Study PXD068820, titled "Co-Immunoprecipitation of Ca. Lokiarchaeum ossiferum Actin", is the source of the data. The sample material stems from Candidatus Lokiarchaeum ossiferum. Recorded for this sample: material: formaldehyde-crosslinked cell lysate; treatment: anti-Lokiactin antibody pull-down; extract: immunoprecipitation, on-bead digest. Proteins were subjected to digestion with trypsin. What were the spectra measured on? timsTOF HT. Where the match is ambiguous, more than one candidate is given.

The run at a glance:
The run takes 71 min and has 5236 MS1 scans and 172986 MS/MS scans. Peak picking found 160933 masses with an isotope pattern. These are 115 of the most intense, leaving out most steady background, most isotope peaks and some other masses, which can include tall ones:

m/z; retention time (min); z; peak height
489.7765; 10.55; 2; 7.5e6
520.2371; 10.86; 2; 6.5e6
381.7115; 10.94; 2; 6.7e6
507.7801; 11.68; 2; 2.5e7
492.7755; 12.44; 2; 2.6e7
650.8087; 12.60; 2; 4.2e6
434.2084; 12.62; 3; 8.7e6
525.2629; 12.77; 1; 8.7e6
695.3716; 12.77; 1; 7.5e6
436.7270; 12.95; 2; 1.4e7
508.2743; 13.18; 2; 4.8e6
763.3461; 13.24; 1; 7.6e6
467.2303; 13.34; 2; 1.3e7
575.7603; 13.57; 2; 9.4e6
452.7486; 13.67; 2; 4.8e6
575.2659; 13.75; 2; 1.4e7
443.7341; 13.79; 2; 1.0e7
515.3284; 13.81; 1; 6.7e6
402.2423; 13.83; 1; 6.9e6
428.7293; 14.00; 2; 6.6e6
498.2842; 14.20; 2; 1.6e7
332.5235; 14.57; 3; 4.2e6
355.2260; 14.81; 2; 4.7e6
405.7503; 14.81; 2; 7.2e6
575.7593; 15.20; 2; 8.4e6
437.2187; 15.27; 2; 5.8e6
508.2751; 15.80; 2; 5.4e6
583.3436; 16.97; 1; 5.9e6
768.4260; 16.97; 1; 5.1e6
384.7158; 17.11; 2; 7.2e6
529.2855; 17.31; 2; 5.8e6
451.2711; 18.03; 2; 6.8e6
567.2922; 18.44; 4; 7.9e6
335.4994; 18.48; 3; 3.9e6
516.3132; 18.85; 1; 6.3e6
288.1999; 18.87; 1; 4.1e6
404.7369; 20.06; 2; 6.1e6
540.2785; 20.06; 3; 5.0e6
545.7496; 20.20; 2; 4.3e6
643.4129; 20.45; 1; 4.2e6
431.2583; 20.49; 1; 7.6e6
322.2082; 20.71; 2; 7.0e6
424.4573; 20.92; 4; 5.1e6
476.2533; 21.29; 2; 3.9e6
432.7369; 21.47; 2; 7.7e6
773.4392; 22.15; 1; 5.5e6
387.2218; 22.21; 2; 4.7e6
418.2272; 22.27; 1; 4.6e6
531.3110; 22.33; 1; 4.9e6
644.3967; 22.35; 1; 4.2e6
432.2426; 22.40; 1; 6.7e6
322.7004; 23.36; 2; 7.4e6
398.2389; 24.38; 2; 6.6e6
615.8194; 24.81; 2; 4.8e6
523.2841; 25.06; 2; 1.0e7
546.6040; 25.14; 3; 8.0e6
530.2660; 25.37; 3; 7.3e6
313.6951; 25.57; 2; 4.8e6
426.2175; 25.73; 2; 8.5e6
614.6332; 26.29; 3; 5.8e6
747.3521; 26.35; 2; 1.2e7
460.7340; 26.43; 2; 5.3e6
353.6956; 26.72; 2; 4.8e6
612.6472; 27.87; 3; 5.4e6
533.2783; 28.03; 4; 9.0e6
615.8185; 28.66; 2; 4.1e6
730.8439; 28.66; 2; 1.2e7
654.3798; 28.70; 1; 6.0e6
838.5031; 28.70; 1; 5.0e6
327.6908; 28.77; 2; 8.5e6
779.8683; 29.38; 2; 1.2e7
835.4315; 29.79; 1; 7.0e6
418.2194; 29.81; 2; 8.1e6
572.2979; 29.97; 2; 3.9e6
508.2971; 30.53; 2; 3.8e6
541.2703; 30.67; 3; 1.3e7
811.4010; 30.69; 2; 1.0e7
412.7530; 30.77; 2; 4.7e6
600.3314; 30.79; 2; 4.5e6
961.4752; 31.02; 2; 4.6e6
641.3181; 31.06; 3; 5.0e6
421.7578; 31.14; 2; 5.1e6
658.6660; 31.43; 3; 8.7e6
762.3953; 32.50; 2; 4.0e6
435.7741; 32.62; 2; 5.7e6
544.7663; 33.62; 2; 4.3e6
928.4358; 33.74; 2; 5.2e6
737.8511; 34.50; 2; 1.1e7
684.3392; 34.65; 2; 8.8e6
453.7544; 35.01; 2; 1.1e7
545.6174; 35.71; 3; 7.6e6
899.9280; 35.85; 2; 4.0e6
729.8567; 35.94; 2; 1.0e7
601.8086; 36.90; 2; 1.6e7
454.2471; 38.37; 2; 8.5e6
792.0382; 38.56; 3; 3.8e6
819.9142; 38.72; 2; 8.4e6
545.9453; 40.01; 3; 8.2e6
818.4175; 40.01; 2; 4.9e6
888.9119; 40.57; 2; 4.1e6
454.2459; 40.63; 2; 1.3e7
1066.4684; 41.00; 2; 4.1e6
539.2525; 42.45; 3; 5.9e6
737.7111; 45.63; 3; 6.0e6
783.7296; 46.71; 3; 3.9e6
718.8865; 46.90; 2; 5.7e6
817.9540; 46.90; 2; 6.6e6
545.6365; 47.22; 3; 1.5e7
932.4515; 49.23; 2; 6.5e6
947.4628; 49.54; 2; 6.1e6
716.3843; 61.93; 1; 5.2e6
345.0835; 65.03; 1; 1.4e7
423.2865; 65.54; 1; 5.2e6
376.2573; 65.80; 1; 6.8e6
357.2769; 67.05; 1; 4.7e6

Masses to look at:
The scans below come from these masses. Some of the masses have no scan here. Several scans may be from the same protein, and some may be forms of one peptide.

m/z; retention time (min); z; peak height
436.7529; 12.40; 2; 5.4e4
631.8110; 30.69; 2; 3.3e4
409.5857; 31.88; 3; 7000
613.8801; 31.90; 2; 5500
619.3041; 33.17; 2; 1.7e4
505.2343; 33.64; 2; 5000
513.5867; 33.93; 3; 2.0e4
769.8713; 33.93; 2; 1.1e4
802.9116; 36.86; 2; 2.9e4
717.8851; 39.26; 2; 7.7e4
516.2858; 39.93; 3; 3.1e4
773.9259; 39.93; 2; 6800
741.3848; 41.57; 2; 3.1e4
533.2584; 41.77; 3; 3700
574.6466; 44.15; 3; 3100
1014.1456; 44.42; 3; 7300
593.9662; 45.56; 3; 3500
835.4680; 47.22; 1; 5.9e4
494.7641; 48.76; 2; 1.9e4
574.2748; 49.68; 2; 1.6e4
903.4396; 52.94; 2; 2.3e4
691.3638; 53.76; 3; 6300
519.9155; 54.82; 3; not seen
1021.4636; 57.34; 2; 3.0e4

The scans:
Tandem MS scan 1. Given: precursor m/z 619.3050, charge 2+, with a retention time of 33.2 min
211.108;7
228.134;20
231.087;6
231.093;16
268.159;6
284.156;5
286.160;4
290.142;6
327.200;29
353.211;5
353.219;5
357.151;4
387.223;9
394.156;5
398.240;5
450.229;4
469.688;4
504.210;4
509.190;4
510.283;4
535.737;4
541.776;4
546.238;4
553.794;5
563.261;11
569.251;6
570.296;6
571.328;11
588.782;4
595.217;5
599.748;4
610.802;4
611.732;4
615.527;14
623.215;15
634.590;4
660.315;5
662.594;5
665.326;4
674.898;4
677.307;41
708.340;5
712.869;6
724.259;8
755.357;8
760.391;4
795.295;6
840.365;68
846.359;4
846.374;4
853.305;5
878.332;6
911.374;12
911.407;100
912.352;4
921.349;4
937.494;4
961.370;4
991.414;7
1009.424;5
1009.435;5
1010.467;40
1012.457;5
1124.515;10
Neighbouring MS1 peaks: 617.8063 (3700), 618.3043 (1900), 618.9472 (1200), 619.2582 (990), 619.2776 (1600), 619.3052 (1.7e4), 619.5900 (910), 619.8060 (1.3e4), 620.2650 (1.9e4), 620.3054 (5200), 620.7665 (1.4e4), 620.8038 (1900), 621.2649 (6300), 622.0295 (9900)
Putative IDs:
#1 LNVAYNC(cam)IDR | 0.99
Fragment assignments:
mz,ion
290.14,y2
563.26,y4
677.31,y5
840.37,y6
911.41,y7
1010.47,y8
1124.52,y9
228.13,b2
327.20,b3
398.24,b4
546.24,y4-NH3
211.11,b2-NH3
610.80,p-NH3(2+)

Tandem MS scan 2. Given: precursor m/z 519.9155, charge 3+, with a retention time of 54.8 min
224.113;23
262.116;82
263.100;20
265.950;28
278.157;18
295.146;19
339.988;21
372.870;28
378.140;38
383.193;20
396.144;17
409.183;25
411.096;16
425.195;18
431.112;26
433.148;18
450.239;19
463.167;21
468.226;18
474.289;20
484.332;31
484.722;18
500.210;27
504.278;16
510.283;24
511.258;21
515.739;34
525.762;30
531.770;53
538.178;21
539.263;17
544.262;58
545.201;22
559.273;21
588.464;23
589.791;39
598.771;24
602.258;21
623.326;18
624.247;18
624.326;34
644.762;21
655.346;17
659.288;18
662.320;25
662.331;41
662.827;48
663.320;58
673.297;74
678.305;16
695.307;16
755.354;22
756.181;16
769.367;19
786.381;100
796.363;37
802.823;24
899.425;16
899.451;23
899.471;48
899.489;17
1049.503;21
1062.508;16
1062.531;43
Putative IDs:
#1 SFFNYIIEHEMK | 0.99
Fragment assignments:
mz,ion
278.16,y2
544.26,y4
673.30,y5
786.38,y6
899.47,y7
450.24,y7(2+)
1062.53,y8
531.77,y8(2+)
662.32,y10(2+)
659.29,b5
769.37,y6-NH3
755.35,b6-NH3

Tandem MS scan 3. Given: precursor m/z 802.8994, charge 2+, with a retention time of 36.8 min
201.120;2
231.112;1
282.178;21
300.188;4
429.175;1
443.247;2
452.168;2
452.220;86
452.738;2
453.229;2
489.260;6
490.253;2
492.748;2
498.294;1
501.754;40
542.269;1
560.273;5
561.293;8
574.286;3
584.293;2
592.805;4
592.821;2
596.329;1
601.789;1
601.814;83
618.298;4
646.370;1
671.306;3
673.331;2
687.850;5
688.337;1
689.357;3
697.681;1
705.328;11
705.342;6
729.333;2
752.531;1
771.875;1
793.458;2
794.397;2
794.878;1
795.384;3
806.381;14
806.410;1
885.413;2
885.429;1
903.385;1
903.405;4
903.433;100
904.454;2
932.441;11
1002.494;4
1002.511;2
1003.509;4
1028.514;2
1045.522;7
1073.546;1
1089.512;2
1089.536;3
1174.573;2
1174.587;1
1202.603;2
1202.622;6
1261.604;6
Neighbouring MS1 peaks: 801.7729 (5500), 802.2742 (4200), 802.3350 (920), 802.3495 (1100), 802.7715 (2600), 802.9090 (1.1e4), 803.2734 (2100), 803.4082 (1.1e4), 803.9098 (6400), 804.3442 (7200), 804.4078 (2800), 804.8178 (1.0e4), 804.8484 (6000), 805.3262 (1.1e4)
Putative IDs:
#1 VMLSEIENQANQTK | 0.90
Fragment assignments:
mz,ion
490.25,y4
561.29,y5
689.36,y6
932.44,y8
1045.52,y9
1174.57,y10
1261.60,y11
687.85,y12(2+)
231.11,b2
560.27,b5
1028.51,y9-NH3
542.27,b5-H2O
794.40,p-NH3(2+)

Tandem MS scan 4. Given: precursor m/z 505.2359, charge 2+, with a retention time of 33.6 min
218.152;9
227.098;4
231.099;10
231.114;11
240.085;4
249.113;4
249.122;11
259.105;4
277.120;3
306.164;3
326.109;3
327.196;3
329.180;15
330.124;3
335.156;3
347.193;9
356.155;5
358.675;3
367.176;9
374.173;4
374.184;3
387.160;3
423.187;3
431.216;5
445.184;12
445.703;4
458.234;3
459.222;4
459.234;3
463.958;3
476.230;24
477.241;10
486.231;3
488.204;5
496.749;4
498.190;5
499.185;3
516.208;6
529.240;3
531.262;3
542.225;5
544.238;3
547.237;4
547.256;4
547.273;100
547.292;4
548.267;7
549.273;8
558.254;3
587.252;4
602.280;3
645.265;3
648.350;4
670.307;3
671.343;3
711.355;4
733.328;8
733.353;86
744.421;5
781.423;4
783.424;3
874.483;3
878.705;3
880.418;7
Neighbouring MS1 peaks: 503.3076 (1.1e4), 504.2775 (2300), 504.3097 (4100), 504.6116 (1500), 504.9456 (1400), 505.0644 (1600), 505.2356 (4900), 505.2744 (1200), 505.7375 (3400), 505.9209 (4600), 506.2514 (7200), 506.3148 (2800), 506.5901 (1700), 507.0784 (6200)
Putative IDs:
#1 EFWAEEAK | 0.99
Fragment assignments:
mz,ion
218.15,y2
347.19,y3
476.23,y4
547.27,y5
733.35,y6
367.18,y6(2+)
880.42,y7
277.12,b2
329.18,y3-H2O
259.11,b2-H2O
445.18,b3-H2O
645.27,b5-H2O
249.12,a2
516.21,int. WAEE

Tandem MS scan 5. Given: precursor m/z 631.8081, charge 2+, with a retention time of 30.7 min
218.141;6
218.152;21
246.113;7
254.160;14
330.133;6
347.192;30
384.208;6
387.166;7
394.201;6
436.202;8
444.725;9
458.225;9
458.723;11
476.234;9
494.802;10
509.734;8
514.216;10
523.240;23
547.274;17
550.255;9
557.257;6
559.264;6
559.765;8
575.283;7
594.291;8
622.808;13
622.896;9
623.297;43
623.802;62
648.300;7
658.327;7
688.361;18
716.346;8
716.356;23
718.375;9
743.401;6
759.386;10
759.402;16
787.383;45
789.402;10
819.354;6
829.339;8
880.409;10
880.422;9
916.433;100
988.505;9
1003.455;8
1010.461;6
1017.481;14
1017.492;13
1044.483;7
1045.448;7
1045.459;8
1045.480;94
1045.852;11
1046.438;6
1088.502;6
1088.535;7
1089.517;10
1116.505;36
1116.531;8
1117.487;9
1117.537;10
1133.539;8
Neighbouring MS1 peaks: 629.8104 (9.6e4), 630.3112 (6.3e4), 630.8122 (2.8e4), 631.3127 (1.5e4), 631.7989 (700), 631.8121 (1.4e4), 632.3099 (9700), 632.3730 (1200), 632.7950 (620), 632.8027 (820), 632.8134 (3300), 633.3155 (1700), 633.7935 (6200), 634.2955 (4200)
Relative to scan 4, this peptide measures about 253.14 Da heavier. The peaks in common include scan 4's y2, y3, y4, y5 and y7.
Putative IDs:
#1 PREFWAEEAK | 0.99
Fragment assignments:
mz,ion
218.15,y2
347.19,y3
476.23,y4
547.27,y5
880.42,y7
254.16,b2
716.36,b5
787.38,b6
394.20,b6(2+)
916.43,b7
458.72,b7(2+)
1045.48,b8
523.24,b8(2+)
1116.51,b9
458.23,y4-H2O
550.26,b9-NH3(2+)
688.36,a5
1017.48,a8
622.81,p-H2O(2+)
623.30,p-NH3(2+)
330.13,int. AEE
387.17,int. WAE
623.80,p-NH3(2+) iso1

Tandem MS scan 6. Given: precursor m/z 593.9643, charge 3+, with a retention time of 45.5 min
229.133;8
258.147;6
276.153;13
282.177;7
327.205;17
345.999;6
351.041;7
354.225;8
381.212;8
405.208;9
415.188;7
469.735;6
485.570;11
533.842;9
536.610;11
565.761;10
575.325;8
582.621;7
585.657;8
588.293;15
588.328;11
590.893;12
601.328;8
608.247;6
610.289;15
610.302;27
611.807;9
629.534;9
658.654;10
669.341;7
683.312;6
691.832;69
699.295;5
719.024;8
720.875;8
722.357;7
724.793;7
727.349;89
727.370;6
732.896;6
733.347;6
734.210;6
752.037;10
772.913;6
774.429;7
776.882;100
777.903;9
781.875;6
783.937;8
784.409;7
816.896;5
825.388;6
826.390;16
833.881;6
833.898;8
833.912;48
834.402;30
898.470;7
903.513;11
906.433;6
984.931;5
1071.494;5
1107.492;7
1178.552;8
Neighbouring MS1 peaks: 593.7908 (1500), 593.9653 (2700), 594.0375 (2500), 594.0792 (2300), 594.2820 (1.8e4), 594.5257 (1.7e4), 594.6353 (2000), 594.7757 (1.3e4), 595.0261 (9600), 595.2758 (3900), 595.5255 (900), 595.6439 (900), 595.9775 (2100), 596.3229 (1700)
Putative IDs:
#1 LNVAYNC(cam)IDRWVEK | 0.90
Fragment assignments:
mz,ion
276.15,y2
691.83,y10(2+)
727.35,y11(2+)
776.88,y12(2+)
833.90,y13(2+)
327.21,b3
610.30,b10(2+)
258.15,y2-H2O
683.31,y10-NH3(2+)
825.39,y13-NH3(2+)
381.21,b4-NH3
588.29,p-NH3(3+)

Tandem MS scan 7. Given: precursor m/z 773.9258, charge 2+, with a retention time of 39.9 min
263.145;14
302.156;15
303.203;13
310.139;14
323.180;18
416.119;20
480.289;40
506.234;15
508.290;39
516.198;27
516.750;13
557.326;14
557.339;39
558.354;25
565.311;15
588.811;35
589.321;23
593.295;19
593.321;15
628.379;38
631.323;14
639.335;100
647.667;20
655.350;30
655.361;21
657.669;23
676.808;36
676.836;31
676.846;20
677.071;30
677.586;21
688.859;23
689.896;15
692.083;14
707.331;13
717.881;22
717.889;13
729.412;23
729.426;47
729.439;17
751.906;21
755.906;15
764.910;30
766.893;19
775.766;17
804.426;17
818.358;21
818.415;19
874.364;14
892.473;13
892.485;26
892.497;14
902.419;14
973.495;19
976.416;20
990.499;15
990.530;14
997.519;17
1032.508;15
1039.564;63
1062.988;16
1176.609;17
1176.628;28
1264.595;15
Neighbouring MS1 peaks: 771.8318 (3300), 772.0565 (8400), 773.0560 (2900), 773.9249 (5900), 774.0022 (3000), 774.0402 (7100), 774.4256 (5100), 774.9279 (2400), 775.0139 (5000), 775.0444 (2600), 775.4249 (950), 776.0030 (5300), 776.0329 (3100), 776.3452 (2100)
Putative IDs:
#1 LGVTHFYTAPTAIR | 0.99
Fragment assignments:
mz,ion
557.34,y5
628.38,y6
729.43,y7
892.49,y8
1039.56,y9
1176.61,y10
588.81,y10(2+)
639.34,y11(2+)
688.86,y12(2+)
508.29,b5
655.36,b6
818.42,b7
990.50,b9
480.29,a5
764.91,p-H2O(2+)

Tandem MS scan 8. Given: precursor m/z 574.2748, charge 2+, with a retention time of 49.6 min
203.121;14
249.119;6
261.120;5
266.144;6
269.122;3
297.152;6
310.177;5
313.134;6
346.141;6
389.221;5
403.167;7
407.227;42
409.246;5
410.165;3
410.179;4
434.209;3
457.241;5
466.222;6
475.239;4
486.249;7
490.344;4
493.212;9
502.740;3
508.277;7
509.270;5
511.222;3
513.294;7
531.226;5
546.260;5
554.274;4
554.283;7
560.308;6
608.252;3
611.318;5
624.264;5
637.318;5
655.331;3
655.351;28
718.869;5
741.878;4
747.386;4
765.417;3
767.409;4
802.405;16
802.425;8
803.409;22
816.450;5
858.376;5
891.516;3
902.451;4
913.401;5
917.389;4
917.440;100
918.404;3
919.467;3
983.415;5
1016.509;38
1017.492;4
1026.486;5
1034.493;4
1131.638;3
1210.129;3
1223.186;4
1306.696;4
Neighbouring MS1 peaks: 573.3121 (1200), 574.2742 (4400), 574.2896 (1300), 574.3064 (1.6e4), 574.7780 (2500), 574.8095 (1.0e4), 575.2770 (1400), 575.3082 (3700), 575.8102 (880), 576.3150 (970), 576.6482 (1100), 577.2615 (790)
Putative IDs:
#1 MVDFFTPYK | 0.99
Fragment assignments:
mz,ion
310.18,y2
407.23,y3
508.28,y4
655.35,y5
802.41,y6
917.44,y7
1016.51,y8
346.14,b3
493.21,b4
389.22,y3-H2O
983.42,b8-H2O
203.12,a2
511.22,int. DFFT

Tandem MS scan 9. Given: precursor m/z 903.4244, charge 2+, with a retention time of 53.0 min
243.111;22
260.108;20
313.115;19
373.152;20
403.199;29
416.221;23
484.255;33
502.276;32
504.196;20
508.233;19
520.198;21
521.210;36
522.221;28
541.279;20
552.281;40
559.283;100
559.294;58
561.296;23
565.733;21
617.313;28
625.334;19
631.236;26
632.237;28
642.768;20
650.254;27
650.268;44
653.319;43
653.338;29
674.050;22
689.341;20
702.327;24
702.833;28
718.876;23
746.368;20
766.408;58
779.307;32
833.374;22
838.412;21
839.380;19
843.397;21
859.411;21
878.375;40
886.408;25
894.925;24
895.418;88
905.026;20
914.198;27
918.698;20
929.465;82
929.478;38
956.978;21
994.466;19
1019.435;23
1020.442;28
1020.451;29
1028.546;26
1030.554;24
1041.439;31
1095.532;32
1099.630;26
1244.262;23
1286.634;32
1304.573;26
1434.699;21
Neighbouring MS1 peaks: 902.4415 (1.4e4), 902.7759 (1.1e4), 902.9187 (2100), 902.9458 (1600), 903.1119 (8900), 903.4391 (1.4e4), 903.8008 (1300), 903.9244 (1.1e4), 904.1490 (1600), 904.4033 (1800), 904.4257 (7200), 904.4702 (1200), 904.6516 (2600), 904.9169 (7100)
Putative IDs:
#1 MLGTVGEVC(cam)NWPEWK | 0.90
Fragment assignments:
mz,ion
559.28,y4
859.41,y6
1019.44,y7
1304.57,y10
702.33,y11(2+)
403.20,b4
502.28,b5
559.29,b6
484.26,b5-H2O
541.28,b6-H2O
894.93,p-NH3(2+)
702.83,y11(2+) iso1
1020.44,y7 iso1
Probable second peptide in the scan: MQNFEEVYLTDYVR/2 at m/z 903.92, with b2 260.11, y4 552.28, y6 766.41, b6 779.31, b7 878.38, y7 929.48, y8 1028.55, b8 1041.44, y10 1286.63

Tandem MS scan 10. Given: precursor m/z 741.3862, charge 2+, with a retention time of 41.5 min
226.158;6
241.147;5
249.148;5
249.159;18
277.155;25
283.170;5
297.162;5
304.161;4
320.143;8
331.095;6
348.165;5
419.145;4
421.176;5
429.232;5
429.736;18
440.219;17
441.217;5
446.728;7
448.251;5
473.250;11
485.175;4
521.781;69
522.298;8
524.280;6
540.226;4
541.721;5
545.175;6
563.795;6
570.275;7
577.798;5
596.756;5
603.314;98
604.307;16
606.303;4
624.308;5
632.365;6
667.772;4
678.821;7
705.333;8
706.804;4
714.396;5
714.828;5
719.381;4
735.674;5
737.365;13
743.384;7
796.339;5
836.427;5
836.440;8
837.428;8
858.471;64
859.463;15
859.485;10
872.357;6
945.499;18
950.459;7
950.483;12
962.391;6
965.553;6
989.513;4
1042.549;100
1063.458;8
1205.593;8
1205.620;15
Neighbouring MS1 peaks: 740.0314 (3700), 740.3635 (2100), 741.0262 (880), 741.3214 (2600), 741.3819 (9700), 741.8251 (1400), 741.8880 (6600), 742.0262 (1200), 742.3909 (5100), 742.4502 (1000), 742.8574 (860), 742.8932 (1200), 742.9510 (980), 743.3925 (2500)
Putative IDs:
#1 LYYPSPELATTAR | 0.99
Fragment assignments:
mz,ion
448.25,y4
632.37,y6
858.47,y8
429.74,y8(2+)
945.50,y9
473.25,y9(2+)
1042.55,y10
521.78,y10(2+)
1205.62,y11
603.31,y11(2+)
277.16,b2
440.22,b3
624.31,b5
606.30,b5-H2O
249.16,a2

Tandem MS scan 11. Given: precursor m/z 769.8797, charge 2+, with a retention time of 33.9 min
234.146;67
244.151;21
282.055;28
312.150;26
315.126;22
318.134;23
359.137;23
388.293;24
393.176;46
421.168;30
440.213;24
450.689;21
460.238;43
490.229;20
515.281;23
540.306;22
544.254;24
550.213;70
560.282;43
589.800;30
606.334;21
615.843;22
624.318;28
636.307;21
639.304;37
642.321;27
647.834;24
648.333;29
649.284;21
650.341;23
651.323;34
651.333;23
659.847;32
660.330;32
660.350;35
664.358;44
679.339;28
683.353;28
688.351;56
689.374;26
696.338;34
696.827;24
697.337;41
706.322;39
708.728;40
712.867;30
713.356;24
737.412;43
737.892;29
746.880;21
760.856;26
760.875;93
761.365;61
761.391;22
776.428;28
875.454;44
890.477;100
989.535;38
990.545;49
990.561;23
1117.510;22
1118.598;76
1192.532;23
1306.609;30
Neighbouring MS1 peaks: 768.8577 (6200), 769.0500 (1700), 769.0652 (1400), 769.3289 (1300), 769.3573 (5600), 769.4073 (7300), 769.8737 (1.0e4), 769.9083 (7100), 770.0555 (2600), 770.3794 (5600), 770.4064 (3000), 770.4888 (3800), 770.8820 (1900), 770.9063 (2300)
Putative IDs:
#1 YGAEEVNKWDLSK | 0.99
Fragment assignments:
mz,ion
234.15,y2
648.33,y5
776.43,y6
890.48,y7
989.54,y8
1118.60,y9
624.32,y10(2+)
659.85,y11(2+)
688.35,y12(2+)
421.17,b4
550.21,b5
649.28,b6
1192.53,b10
696.83,b12(2+)
651.32,y11-NH3(2+)
679.34,y12-H2O(2+)
393.18,a4
760.88,p-H2O(2+)
761.37,p-NH3(2+)
544.25,int. NKWD
660.35,y11(2+) iso1

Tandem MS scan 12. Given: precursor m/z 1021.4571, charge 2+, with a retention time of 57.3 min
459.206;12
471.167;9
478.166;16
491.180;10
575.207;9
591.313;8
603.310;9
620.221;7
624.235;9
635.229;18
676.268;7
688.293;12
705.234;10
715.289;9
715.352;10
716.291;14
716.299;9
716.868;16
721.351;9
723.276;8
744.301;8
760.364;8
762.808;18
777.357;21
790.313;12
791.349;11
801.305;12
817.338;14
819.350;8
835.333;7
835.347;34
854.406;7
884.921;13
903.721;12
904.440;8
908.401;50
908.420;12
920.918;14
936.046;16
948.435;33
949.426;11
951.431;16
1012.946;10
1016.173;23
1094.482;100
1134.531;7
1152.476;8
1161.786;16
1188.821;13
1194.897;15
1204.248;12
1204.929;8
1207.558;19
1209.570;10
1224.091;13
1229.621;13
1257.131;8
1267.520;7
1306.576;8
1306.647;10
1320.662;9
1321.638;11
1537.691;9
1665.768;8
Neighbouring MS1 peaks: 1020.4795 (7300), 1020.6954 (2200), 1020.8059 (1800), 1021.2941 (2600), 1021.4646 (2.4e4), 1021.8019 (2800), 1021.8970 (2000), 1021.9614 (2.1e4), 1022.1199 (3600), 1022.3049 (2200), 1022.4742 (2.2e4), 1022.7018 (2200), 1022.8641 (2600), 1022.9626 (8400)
Putative IDs:
#1 GFGDEESLIWMGEDDTIK | 0.90
Fragment assignments:
mz,ion
777.36,y7
908.40,y8
1094.48,y9
1207.56,y10
1320.66,y11
1665.77,y14
635.23,b6
835.35,b8
948.44,b9
1134.53,b10
760.36,y13-NH3(2+)
817.34,b8-H2O
1012.95,p-NH3(2+)
459.21,int. EESL

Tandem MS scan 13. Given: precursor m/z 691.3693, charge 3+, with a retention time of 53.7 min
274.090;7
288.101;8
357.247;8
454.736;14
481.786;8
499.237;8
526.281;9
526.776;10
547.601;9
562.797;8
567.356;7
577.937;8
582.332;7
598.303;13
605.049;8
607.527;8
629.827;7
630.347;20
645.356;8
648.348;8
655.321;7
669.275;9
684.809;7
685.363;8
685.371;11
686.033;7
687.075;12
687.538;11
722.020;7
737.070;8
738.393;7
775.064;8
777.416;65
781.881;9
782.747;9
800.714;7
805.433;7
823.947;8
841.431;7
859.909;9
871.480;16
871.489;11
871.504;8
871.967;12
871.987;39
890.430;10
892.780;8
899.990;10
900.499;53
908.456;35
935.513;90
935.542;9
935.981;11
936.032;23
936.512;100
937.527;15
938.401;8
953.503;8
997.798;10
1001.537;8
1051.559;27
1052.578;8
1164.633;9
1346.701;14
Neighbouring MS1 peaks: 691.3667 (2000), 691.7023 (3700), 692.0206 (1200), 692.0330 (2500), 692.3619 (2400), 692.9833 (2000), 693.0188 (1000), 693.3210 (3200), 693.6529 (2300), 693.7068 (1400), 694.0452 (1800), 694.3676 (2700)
Putative IDs:
#1 AMAGPAVKPEVIMFSDALPK | 0.99
Fragment assignments:
mz,ion
357.25,y3
630.35,y6
777.42,y7
908.46,y8
454.74,y8(2+)
1346.70,y12
871.48,y16(2+)
899.99,y17(2+)
935.51,y18(2+)
499.24,b6
598.30,b7
1051.56,b11
526.28,b11(2+)
1164.63,b12
648.35,b13(2+)
805.43,b9-H2O
685.36,p-H2O(3+)

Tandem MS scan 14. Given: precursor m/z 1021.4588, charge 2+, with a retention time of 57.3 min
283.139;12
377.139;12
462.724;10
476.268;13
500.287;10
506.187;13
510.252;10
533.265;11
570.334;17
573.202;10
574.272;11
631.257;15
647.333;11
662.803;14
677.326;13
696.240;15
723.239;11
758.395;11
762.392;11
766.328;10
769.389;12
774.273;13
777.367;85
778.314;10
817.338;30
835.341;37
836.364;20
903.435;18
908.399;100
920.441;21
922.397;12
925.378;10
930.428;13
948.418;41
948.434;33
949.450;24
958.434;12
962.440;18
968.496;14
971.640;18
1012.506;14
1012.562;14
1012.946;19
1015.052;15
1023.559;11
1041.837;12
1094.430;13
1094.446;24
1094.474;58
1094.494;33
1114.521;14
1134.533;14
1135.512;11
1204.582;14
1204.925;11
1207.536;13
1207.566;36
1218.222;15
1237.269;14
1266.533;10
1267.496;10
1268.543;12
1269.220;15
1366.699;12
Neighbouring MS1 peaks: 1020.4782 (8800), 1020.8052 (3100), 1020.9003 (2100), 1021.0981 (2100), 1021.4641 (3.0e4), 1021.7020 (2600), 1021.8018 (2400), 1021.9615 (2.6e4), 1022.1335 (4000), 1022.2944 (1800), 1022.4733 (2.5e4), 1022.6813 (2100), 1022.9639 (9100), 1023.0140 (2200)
Same precursor as scan 12 and at about the same time. The peaks in common include that scan's b8, b9, b10, y7, y8, y9 and y10.
Putative IDs:
#1 GFGDEESLIWMGEDDTIK | 0.90
Fragment assignments:
mz,ion
476.27,y4
777.37,y7
908.40,y8
1094.47,y9
1207.57,y10
377.14,b4
506.19,b5
835.34,b8
948.43,b9
1134.53,b10
574.27,y5-NH3
817.34,b8-H2O
930.43,b9-H2O
1012.95,p-NH3(2+)
500.29,int. SLIW

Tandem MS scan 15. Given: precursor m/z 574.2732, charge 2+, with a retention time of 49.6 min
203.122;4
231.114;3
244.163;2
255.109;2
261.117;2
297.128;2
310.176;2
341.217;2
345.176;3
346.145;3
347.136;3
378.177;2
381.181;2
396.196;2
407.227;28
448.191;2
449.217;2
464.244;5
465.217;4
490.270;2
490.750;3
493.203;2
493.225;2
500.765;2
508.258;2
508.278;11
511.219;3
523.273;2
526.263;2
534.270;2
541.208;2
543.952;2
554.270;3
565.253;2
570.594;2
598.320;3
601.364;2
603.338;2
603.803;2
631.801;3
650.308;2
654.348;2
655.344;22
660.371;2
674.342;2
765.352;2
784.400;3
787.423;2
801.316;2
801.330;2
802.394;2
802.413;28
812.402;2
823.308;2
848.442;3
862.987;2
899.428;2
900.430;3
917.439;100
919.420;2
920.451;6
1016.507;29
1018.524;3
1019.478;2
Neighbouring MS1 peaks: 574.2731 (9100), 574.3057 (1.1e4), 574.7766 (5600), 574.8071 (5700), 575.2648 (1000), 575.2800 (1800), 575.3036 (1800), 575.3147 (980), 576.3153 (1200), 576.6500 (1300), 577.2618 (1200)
Same precursor as scan 8 and at about the same time. The peaks in common include that scan's b3, y2, y3, y4, y5, y6, y7 and y8.
Putative IDs:
#1 MVDFFTPYK | 0.99
Fragment assignments:
mz,ion
310.18,y2
407.23,y3
508.28,y4
655.34,y5
802.41,y6
917.44,y7
1016.51,y8
231.11,b2
346.15,b3
490.27,y4-H2O
784.40,y6-H2O
899.43,y7-H2O
203.12,a2
511.22,int. DFFT

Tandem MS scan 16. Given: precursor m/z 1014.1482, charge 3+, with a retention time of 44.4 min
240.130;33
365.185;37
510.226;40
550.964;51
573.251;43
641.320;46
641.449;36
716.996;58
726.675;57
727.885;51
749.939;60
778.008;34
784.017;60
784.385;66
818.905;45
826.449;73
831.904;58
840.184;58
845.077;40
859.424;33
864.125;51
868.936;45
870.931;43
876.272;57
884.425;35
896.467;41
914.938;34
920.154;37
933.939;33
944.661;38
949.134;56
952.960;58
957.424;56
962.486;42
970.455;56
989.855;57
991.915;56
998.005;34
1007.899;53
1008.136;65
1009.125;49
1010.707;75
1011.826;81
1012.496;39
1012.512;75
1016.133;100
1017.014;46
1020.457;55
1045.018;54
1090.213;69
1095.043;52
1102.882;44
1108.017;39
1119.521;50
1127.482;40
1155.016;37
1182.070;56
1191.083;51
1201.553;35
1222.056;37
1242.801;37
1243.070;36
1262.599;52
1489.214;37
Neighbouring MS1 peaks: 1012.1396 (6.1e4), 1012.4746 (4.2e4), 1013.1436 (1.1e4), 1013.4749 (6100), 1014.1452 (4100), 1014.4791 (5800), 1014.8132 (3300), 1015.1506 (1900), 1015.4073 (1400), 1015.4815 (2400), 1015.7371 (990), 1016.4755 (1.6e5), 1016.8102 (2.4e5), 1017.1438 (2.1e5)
Putative IDs:
#1 LGSAEVEAAINSHDAVAESAVC(cam)PYPHSMK | 0.60
Fragment assignments:
mz,ion
365.19,y3
859.42,y7
510.23,y8(2+)
240.13,b3-H2O
1262.60,b13-NH3
952.96,b20-H2O(2+)
1008.14,p-H2O(3+)

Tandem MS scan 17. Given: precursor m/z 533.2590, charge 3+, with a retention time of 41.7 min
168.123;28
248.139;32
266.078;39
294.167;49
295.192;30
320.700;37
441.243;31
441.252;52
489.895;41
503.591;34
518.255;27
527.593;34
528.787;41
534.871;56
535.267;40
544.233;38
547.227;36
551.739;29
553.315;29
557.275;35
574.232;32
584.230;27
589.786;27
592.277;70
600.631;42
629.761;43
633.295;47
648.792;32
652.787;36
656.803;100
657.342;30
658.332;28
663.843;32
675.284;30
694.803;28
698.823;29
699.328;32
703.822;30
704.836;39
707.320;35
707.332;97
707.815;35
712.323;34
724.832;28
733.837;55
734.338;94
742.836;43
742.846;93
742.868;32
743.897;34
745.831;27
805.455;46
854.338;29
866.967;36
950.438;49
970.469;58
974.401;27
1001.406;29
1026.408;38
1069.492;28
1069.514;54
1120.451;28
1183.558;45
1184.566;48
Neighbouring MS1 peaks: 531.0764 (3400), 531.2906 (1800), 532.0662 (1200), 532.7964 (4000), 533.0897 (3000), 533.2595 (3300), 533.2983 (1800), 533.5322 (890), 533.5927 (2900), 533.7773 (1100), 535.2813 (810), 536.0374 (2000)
Putative IDs:
#1 IATENTQFHDFFK | 0.99
Fragment assignments:
mz,ion
441.25,y3
1069.51,y8
1183.56,y9
592.28,y9(2+)
656.80,y10(2+)
707.32,y11(2+)
742.85,y12(2+)
733.84,y12-H2O(2+)
734.34,y12-NH3(2+)
547.23,int. FHDF
707.82,y11(2+) iso1
1184.57,y9 iso1

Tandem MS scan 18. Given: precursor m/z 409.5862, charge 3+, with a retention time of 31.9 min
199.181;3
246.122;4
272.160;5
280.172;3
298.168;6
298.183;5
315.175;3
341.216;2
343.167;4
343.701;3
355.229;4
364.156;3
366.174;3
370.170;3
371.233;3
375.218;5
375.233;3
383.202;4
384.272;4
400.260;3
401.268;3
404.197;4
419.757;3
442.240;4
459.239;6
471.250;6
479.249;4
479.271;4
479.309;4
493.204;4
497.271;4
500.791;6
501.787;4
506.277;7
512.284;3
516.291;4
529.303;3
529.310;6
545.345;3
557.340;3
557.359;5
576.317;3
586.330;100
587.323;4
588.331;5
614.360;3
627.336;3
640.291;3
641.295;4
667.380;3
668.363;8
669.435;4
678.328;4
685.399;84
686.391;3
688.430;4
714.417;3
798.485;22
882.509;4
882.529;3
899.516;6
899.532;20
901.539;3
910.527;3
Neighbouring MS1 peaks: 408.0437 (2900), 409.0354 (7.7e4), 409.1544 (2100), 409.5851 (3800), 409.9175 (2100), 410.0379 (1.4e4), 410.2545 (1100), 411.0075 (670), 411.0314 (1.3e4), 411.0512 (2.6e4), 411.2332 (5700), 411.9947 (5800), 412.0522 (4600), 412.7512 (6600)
Putative IDs:
#1 ILTTIVGERPK | 0.99
Fragment assignments:
mz,ion
529.31,y4
586.33,y5
685.40,y6
798.49,y7
899.53,y8
500.79,y9(2+)
557.34,y10(2+)
512.28,y4-NH3
882.51,y8-NH3
199.18,a2
383.20,int. ERP
442.24,int. VGER

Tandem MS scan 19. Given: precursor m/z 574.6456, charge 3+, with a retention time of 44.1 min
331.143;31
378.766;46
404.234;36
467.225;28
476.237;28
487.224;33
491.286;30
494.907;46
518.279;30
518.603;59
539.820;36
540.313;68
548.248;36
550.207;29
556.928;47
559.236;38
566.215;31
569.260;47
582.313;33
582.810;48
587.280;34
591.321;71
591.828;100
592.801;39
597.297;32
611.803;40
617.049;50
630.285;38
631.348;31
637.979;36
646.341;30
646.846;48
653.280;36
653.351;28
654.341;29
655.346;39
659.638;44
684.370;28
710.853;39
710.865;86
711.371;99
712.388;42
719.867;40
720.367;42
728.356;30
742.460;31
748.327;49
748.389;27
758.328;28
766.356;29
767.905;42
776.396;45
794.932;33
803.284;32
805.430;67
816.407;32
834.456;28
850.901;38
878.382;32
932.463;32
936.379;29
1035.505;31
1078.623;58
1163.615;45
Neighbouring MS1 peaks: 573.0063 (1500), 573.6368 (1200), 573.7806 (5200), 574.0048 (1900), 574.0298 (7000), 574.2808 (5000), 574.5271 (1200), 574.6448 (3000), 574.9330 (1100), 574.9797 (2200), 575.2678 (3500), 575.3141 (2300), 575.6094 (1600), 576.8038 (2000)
Putative IDs:
#1 GIIEQCPSIEHVAVVK | 0.80
Fragment assignments:
mz,ion
491.29,y9(2+)
1078.62,y10
539.82,y10(2+)
591.32,y11(2+)
655.35,y12(2+)
719.87,y13(2+)
1163.62,y11-H2O
582.31,y11-H2O(2+)
582.81,y11-NH3(2+)
646.34,y12-H2O(2+)
646.85,y12-NH3(2+)
710.87,y13-H2O(2+)
767.91,y14-NH3(2+)
467.23,int. SIEH
591.83,y11(2+) iso1
711.37,y13-H2O(2+) iso1
720.37,y13(2+) iso1

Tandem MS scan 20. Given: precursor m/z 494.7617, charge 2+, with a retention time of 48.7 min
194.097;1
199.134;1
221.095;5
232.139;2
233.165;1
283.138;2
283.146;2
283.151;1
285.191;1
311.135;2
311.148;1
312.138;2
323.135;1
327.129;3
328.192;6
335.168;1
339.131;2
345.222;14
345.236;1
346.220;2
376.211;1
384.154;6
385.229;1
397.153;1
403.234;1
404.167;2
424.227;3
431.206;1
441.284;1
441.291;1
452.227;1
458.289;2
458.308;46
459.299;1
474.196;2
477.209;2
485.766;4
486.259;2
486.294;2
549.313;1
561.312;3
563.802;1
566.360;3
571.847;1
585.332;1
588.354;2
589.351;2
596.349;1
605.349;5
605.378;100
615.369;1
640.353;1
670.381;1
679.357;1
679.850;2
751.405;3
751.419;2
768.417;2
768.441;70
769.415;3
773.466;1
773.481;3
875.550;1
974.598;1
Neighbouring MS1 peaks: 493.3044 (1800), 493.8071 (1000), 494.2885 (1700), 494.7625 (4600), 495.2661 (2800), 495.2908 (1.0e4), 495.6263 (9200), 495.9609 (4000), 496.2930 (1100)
Putative IDs:
#1 GYYFILGR | 0.99
Fragment assignments:
mz,ion
232.14,y2
345.22,y3
458.31,y4
605.38,y5
768.44,y6
221.10,b2
384.15,b3
328.19,y3-NH3
441.28,y4-NH3
588.35,y5-NH3
751.42,y6-NH3
376.21,y6-NH3(2+)
485.77,p-H2O(2+)
486.26,p-NH3(2+)

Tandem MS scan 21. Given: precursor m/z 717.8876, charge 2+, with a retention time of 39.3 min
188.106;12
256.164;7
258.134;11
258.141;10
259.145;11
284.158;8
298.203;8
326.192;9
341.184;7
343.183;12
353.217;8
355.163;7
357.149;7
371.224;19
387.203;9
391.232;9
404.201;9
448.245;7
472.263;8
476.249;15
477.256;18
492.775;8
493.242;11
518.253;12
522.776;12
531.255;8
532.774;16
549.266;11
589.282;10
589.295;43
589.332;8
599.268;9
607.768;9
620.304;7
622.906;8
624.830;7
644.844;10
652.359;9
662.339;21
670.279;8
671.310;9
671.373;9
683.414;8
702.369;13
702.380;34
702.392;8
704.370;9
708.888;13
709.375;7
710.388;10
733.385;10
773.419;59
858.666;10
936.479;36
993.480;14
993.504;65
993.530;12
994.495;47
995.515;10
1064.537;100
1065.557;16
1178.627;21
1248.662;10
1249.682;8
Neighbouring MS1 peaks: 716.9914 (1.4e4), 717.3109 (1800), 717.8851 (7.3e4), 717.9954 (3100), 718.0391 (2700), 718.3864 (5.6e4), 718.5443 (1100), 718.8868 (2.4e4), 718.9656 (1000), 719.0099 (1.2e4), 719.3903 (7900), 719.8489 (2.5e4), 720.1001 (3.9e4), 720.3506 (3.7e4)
Putative IDs: none found

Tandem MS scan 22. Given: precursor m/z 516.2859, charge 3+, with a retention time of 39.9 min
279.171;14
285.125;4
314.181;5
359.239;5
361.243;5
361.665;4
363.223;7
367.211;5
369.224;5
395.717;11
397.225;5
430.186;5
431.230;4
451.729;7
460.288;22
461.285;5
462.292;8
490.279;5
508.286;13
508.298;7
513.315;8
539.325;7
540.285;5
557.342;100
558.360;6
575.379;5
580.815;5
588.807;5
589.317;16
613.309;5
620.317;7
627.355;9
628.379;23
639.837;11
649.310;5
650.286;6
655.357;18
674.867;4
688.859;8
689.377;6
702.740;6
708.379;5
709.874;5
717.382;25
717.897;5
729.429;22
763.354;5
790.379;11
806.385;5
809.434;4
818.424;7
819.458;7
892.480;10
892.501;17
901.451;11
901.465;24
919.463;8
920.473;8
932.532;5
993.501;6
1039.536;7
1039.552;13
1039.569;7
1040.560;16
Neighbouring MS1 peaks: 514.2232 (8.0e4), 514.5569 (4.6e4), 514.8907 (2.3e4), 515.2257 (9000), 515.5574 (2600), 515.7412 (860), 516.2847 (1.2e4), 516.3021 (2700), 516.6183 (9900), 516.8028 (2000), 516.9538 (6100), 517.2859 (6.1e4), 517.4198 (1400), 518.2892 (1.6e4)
The same neutral mass as scan 7, at another charge and at about the same time. The peaks in common include scan 7's b7, y5, y6, y7, y8, y9, y10(2+) and y12(2+).
Putative IDs:
#1 LGVTHFYTAPTAIR | 0.99
Fragment assignments:
mz,ion
359.24,y3
460.29,y4
557.34,y5
279.17,y5(2+)
628.38,y6
729.43,y7
892.48,y8
1039.55,y9
588.81,y10(2+)
688.86,y12(2+)
717.38,y13(2+)
508.29,b5
655.36,b6
818.42,b7
919.46,b8
539.33,y5-H2O
708.38,y13-H2O(2+)
490.28,b5-H2O
901.45,b8-H2O
627.36,a6
920.47,b8 iso1
1040.56,y9 iso1
Probable second peptide in the scan: VLDELTLTK/2 at m/z 516.30, with y3 361.24, y4 462.29, y5 575.38, y8 932.53

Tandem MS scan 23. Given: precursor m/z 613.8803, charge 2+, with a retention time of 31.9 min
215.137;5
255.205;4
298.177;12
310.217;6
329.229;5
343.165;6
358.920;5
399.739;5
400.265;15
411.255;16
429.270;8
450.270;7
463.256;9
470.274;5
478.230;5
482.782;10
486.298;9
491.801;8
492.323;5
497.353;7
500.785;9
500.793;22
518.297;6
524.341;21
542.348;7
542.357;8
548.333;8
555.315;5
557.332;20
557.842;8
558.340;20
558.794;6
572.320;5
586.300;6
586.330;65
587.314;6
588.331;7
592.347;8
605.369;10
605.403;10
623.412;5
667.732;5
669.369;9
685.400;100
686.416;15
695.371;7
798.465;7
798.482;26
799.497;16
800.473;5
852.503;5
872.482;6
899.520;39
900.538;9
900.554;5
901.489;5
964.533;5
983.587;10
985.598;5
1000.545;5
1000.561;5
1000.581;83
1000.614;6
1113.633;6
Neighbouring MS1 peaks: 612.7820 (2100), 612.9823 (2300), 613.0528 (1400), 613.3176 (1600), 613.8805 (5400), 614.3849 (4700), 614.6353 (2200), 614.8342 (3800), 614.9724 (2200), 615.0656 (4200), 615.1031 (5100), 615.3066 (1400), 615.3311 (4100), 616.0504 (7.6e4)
The same neutral mass as scan 18, in a different charge state and at about the same time. Recurring here: scan 18's y5, y6, y7, y8, y9(2+) and y10(2+).
Putative IDs:
#1 ILTTIVGERPK | 0.99
Fragment assignments:
mz,ion
400.27,y3
586.33,y5
685.40,y6
798.48,y7
399.74,y7(2+)
899.52,y8
450.27,y8(2+)
1000.58,y9
500.79,y9(2+)
557.33,y10(2+)
429.27,b4
542.36,b5
983.59,b9
548.33,y10-H2O(2+)
310.22,b3-H2O
411.26,b4-H2O
524.34,b5-H2O
623.41,b6-H2O
605.37,p-NH3(2+)
215.14,int. LT

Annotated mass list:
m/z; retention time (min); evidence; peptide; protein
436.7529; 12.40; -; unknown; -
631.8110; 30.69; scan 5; PREFWAEEAK; Acetate--CoA ligase (A0ABY6HZQ2)
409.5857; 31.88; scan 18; ILTTIVGERPK; KH and PIN-domain containing protein (A0ABY6HLX1)
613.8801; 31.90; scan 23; ILTTIVGERPK; KH and PIN-domain containing protein (A0ABY6HLX1)
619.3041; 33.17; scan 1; LNVAYNC(cam)IDR; Acetate--CoA ligase (A0ABY6HZQ2)
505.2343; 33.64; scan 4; EFWAEEAK; Acetate--CoA ligase (A0ABY6HZQ2)
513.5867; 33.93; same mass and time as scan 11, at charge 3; YGAEEVNKWDLSK; Acetate--CoA ligase (A0ABY6HZQ2)
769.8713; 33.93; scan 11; YGAEEVNKWDLSK; Acetate--CoA ligase (A0ABY6HZQ2)
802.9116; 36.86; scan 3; VMLSEIENQANQTK; KH and PIN-domain containing protein (A0ABY6HLX1)
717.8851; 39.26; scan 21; unknown; -
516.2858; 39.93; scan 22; LGVTHFYTAPTAIR; Acetate--CoA ligase (A0ABY6HZQ2)
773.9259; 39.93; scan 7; LGVTHFYTAPTAIR; Acetate--CoA ligase (A0ABY6HZQ2)
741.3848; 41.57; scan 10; LYYPSPELATTAR; Acetate--CoA ligase (A0ABY6HZQ2)
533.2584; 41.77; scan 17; IATENTQFHDFFK; GTP-binding protein (A0ABY6HPQ2)
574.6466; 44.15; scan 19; GIIEQCPSIEHVAVVK (uncertain); Acetate--CoA ligase (A0ABY6HZQ2), if the peptide is right
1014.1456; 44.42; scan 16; LGSAEVEAAINSHDAVAESAVC(cam)PYPHSMK (uncertain); Acetate--CoA ligase (A0ABY6HZQ2), if the peptide is right
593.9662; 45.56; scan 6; LNVAYNC(cam)IDRWVEK; Acetate--CoA ligase (A0ABY6HZQ2)
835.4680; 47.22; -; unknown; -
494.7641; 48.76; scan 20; GYYFILGR; Acetate--CoA ligase (A0ABY6HZQ2)
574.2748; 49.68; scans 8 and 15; MVDFFTPYK; Acetate--CoA ligase (A0ABY6HZQ2)
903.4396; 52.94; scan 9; MLGTVGEVC(cam)NWPEWK; Acetate--CoA ligase (A0ABY6HZQ2)
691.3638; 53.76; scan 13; AMAGPAVKPEVIMFSDALPK; Acetate--CoA ligase (A0ABY6HZQ2)
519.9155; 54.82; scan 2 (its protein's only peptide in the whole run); SFFNYIIEHEMK; Uncharacterized protein (A0ABY6HSR7) (rests on one peptide)
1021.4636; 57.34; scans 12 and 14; GFGDEESLIWMGEDDTIK; Acetate--CoA ligase (A0ABY6HZQ2)

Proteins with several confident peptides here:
- Scans 1, 4, 5, 6, 7, 8, 9, 10, 11, 12, 13, 14, 15, 20 and 22: 12 peptides of Acetate--CoA ligase (NEF87_005086, A0ABY6HZQ2). These scans cover residues 11-23, 41-59, 80-111, 362-375, 380-392, 395-409, 529-536 and 606-625 of its 672 residues. Scans 16 and 19 may belong here too.
- Scans 3, 18 and 23: 2 peptides of KH and PIN-domain containing protein (NEF87_000660, A0ABY6HLX1). These scans cover residues 50-63 and 85-95 of its 575 residues.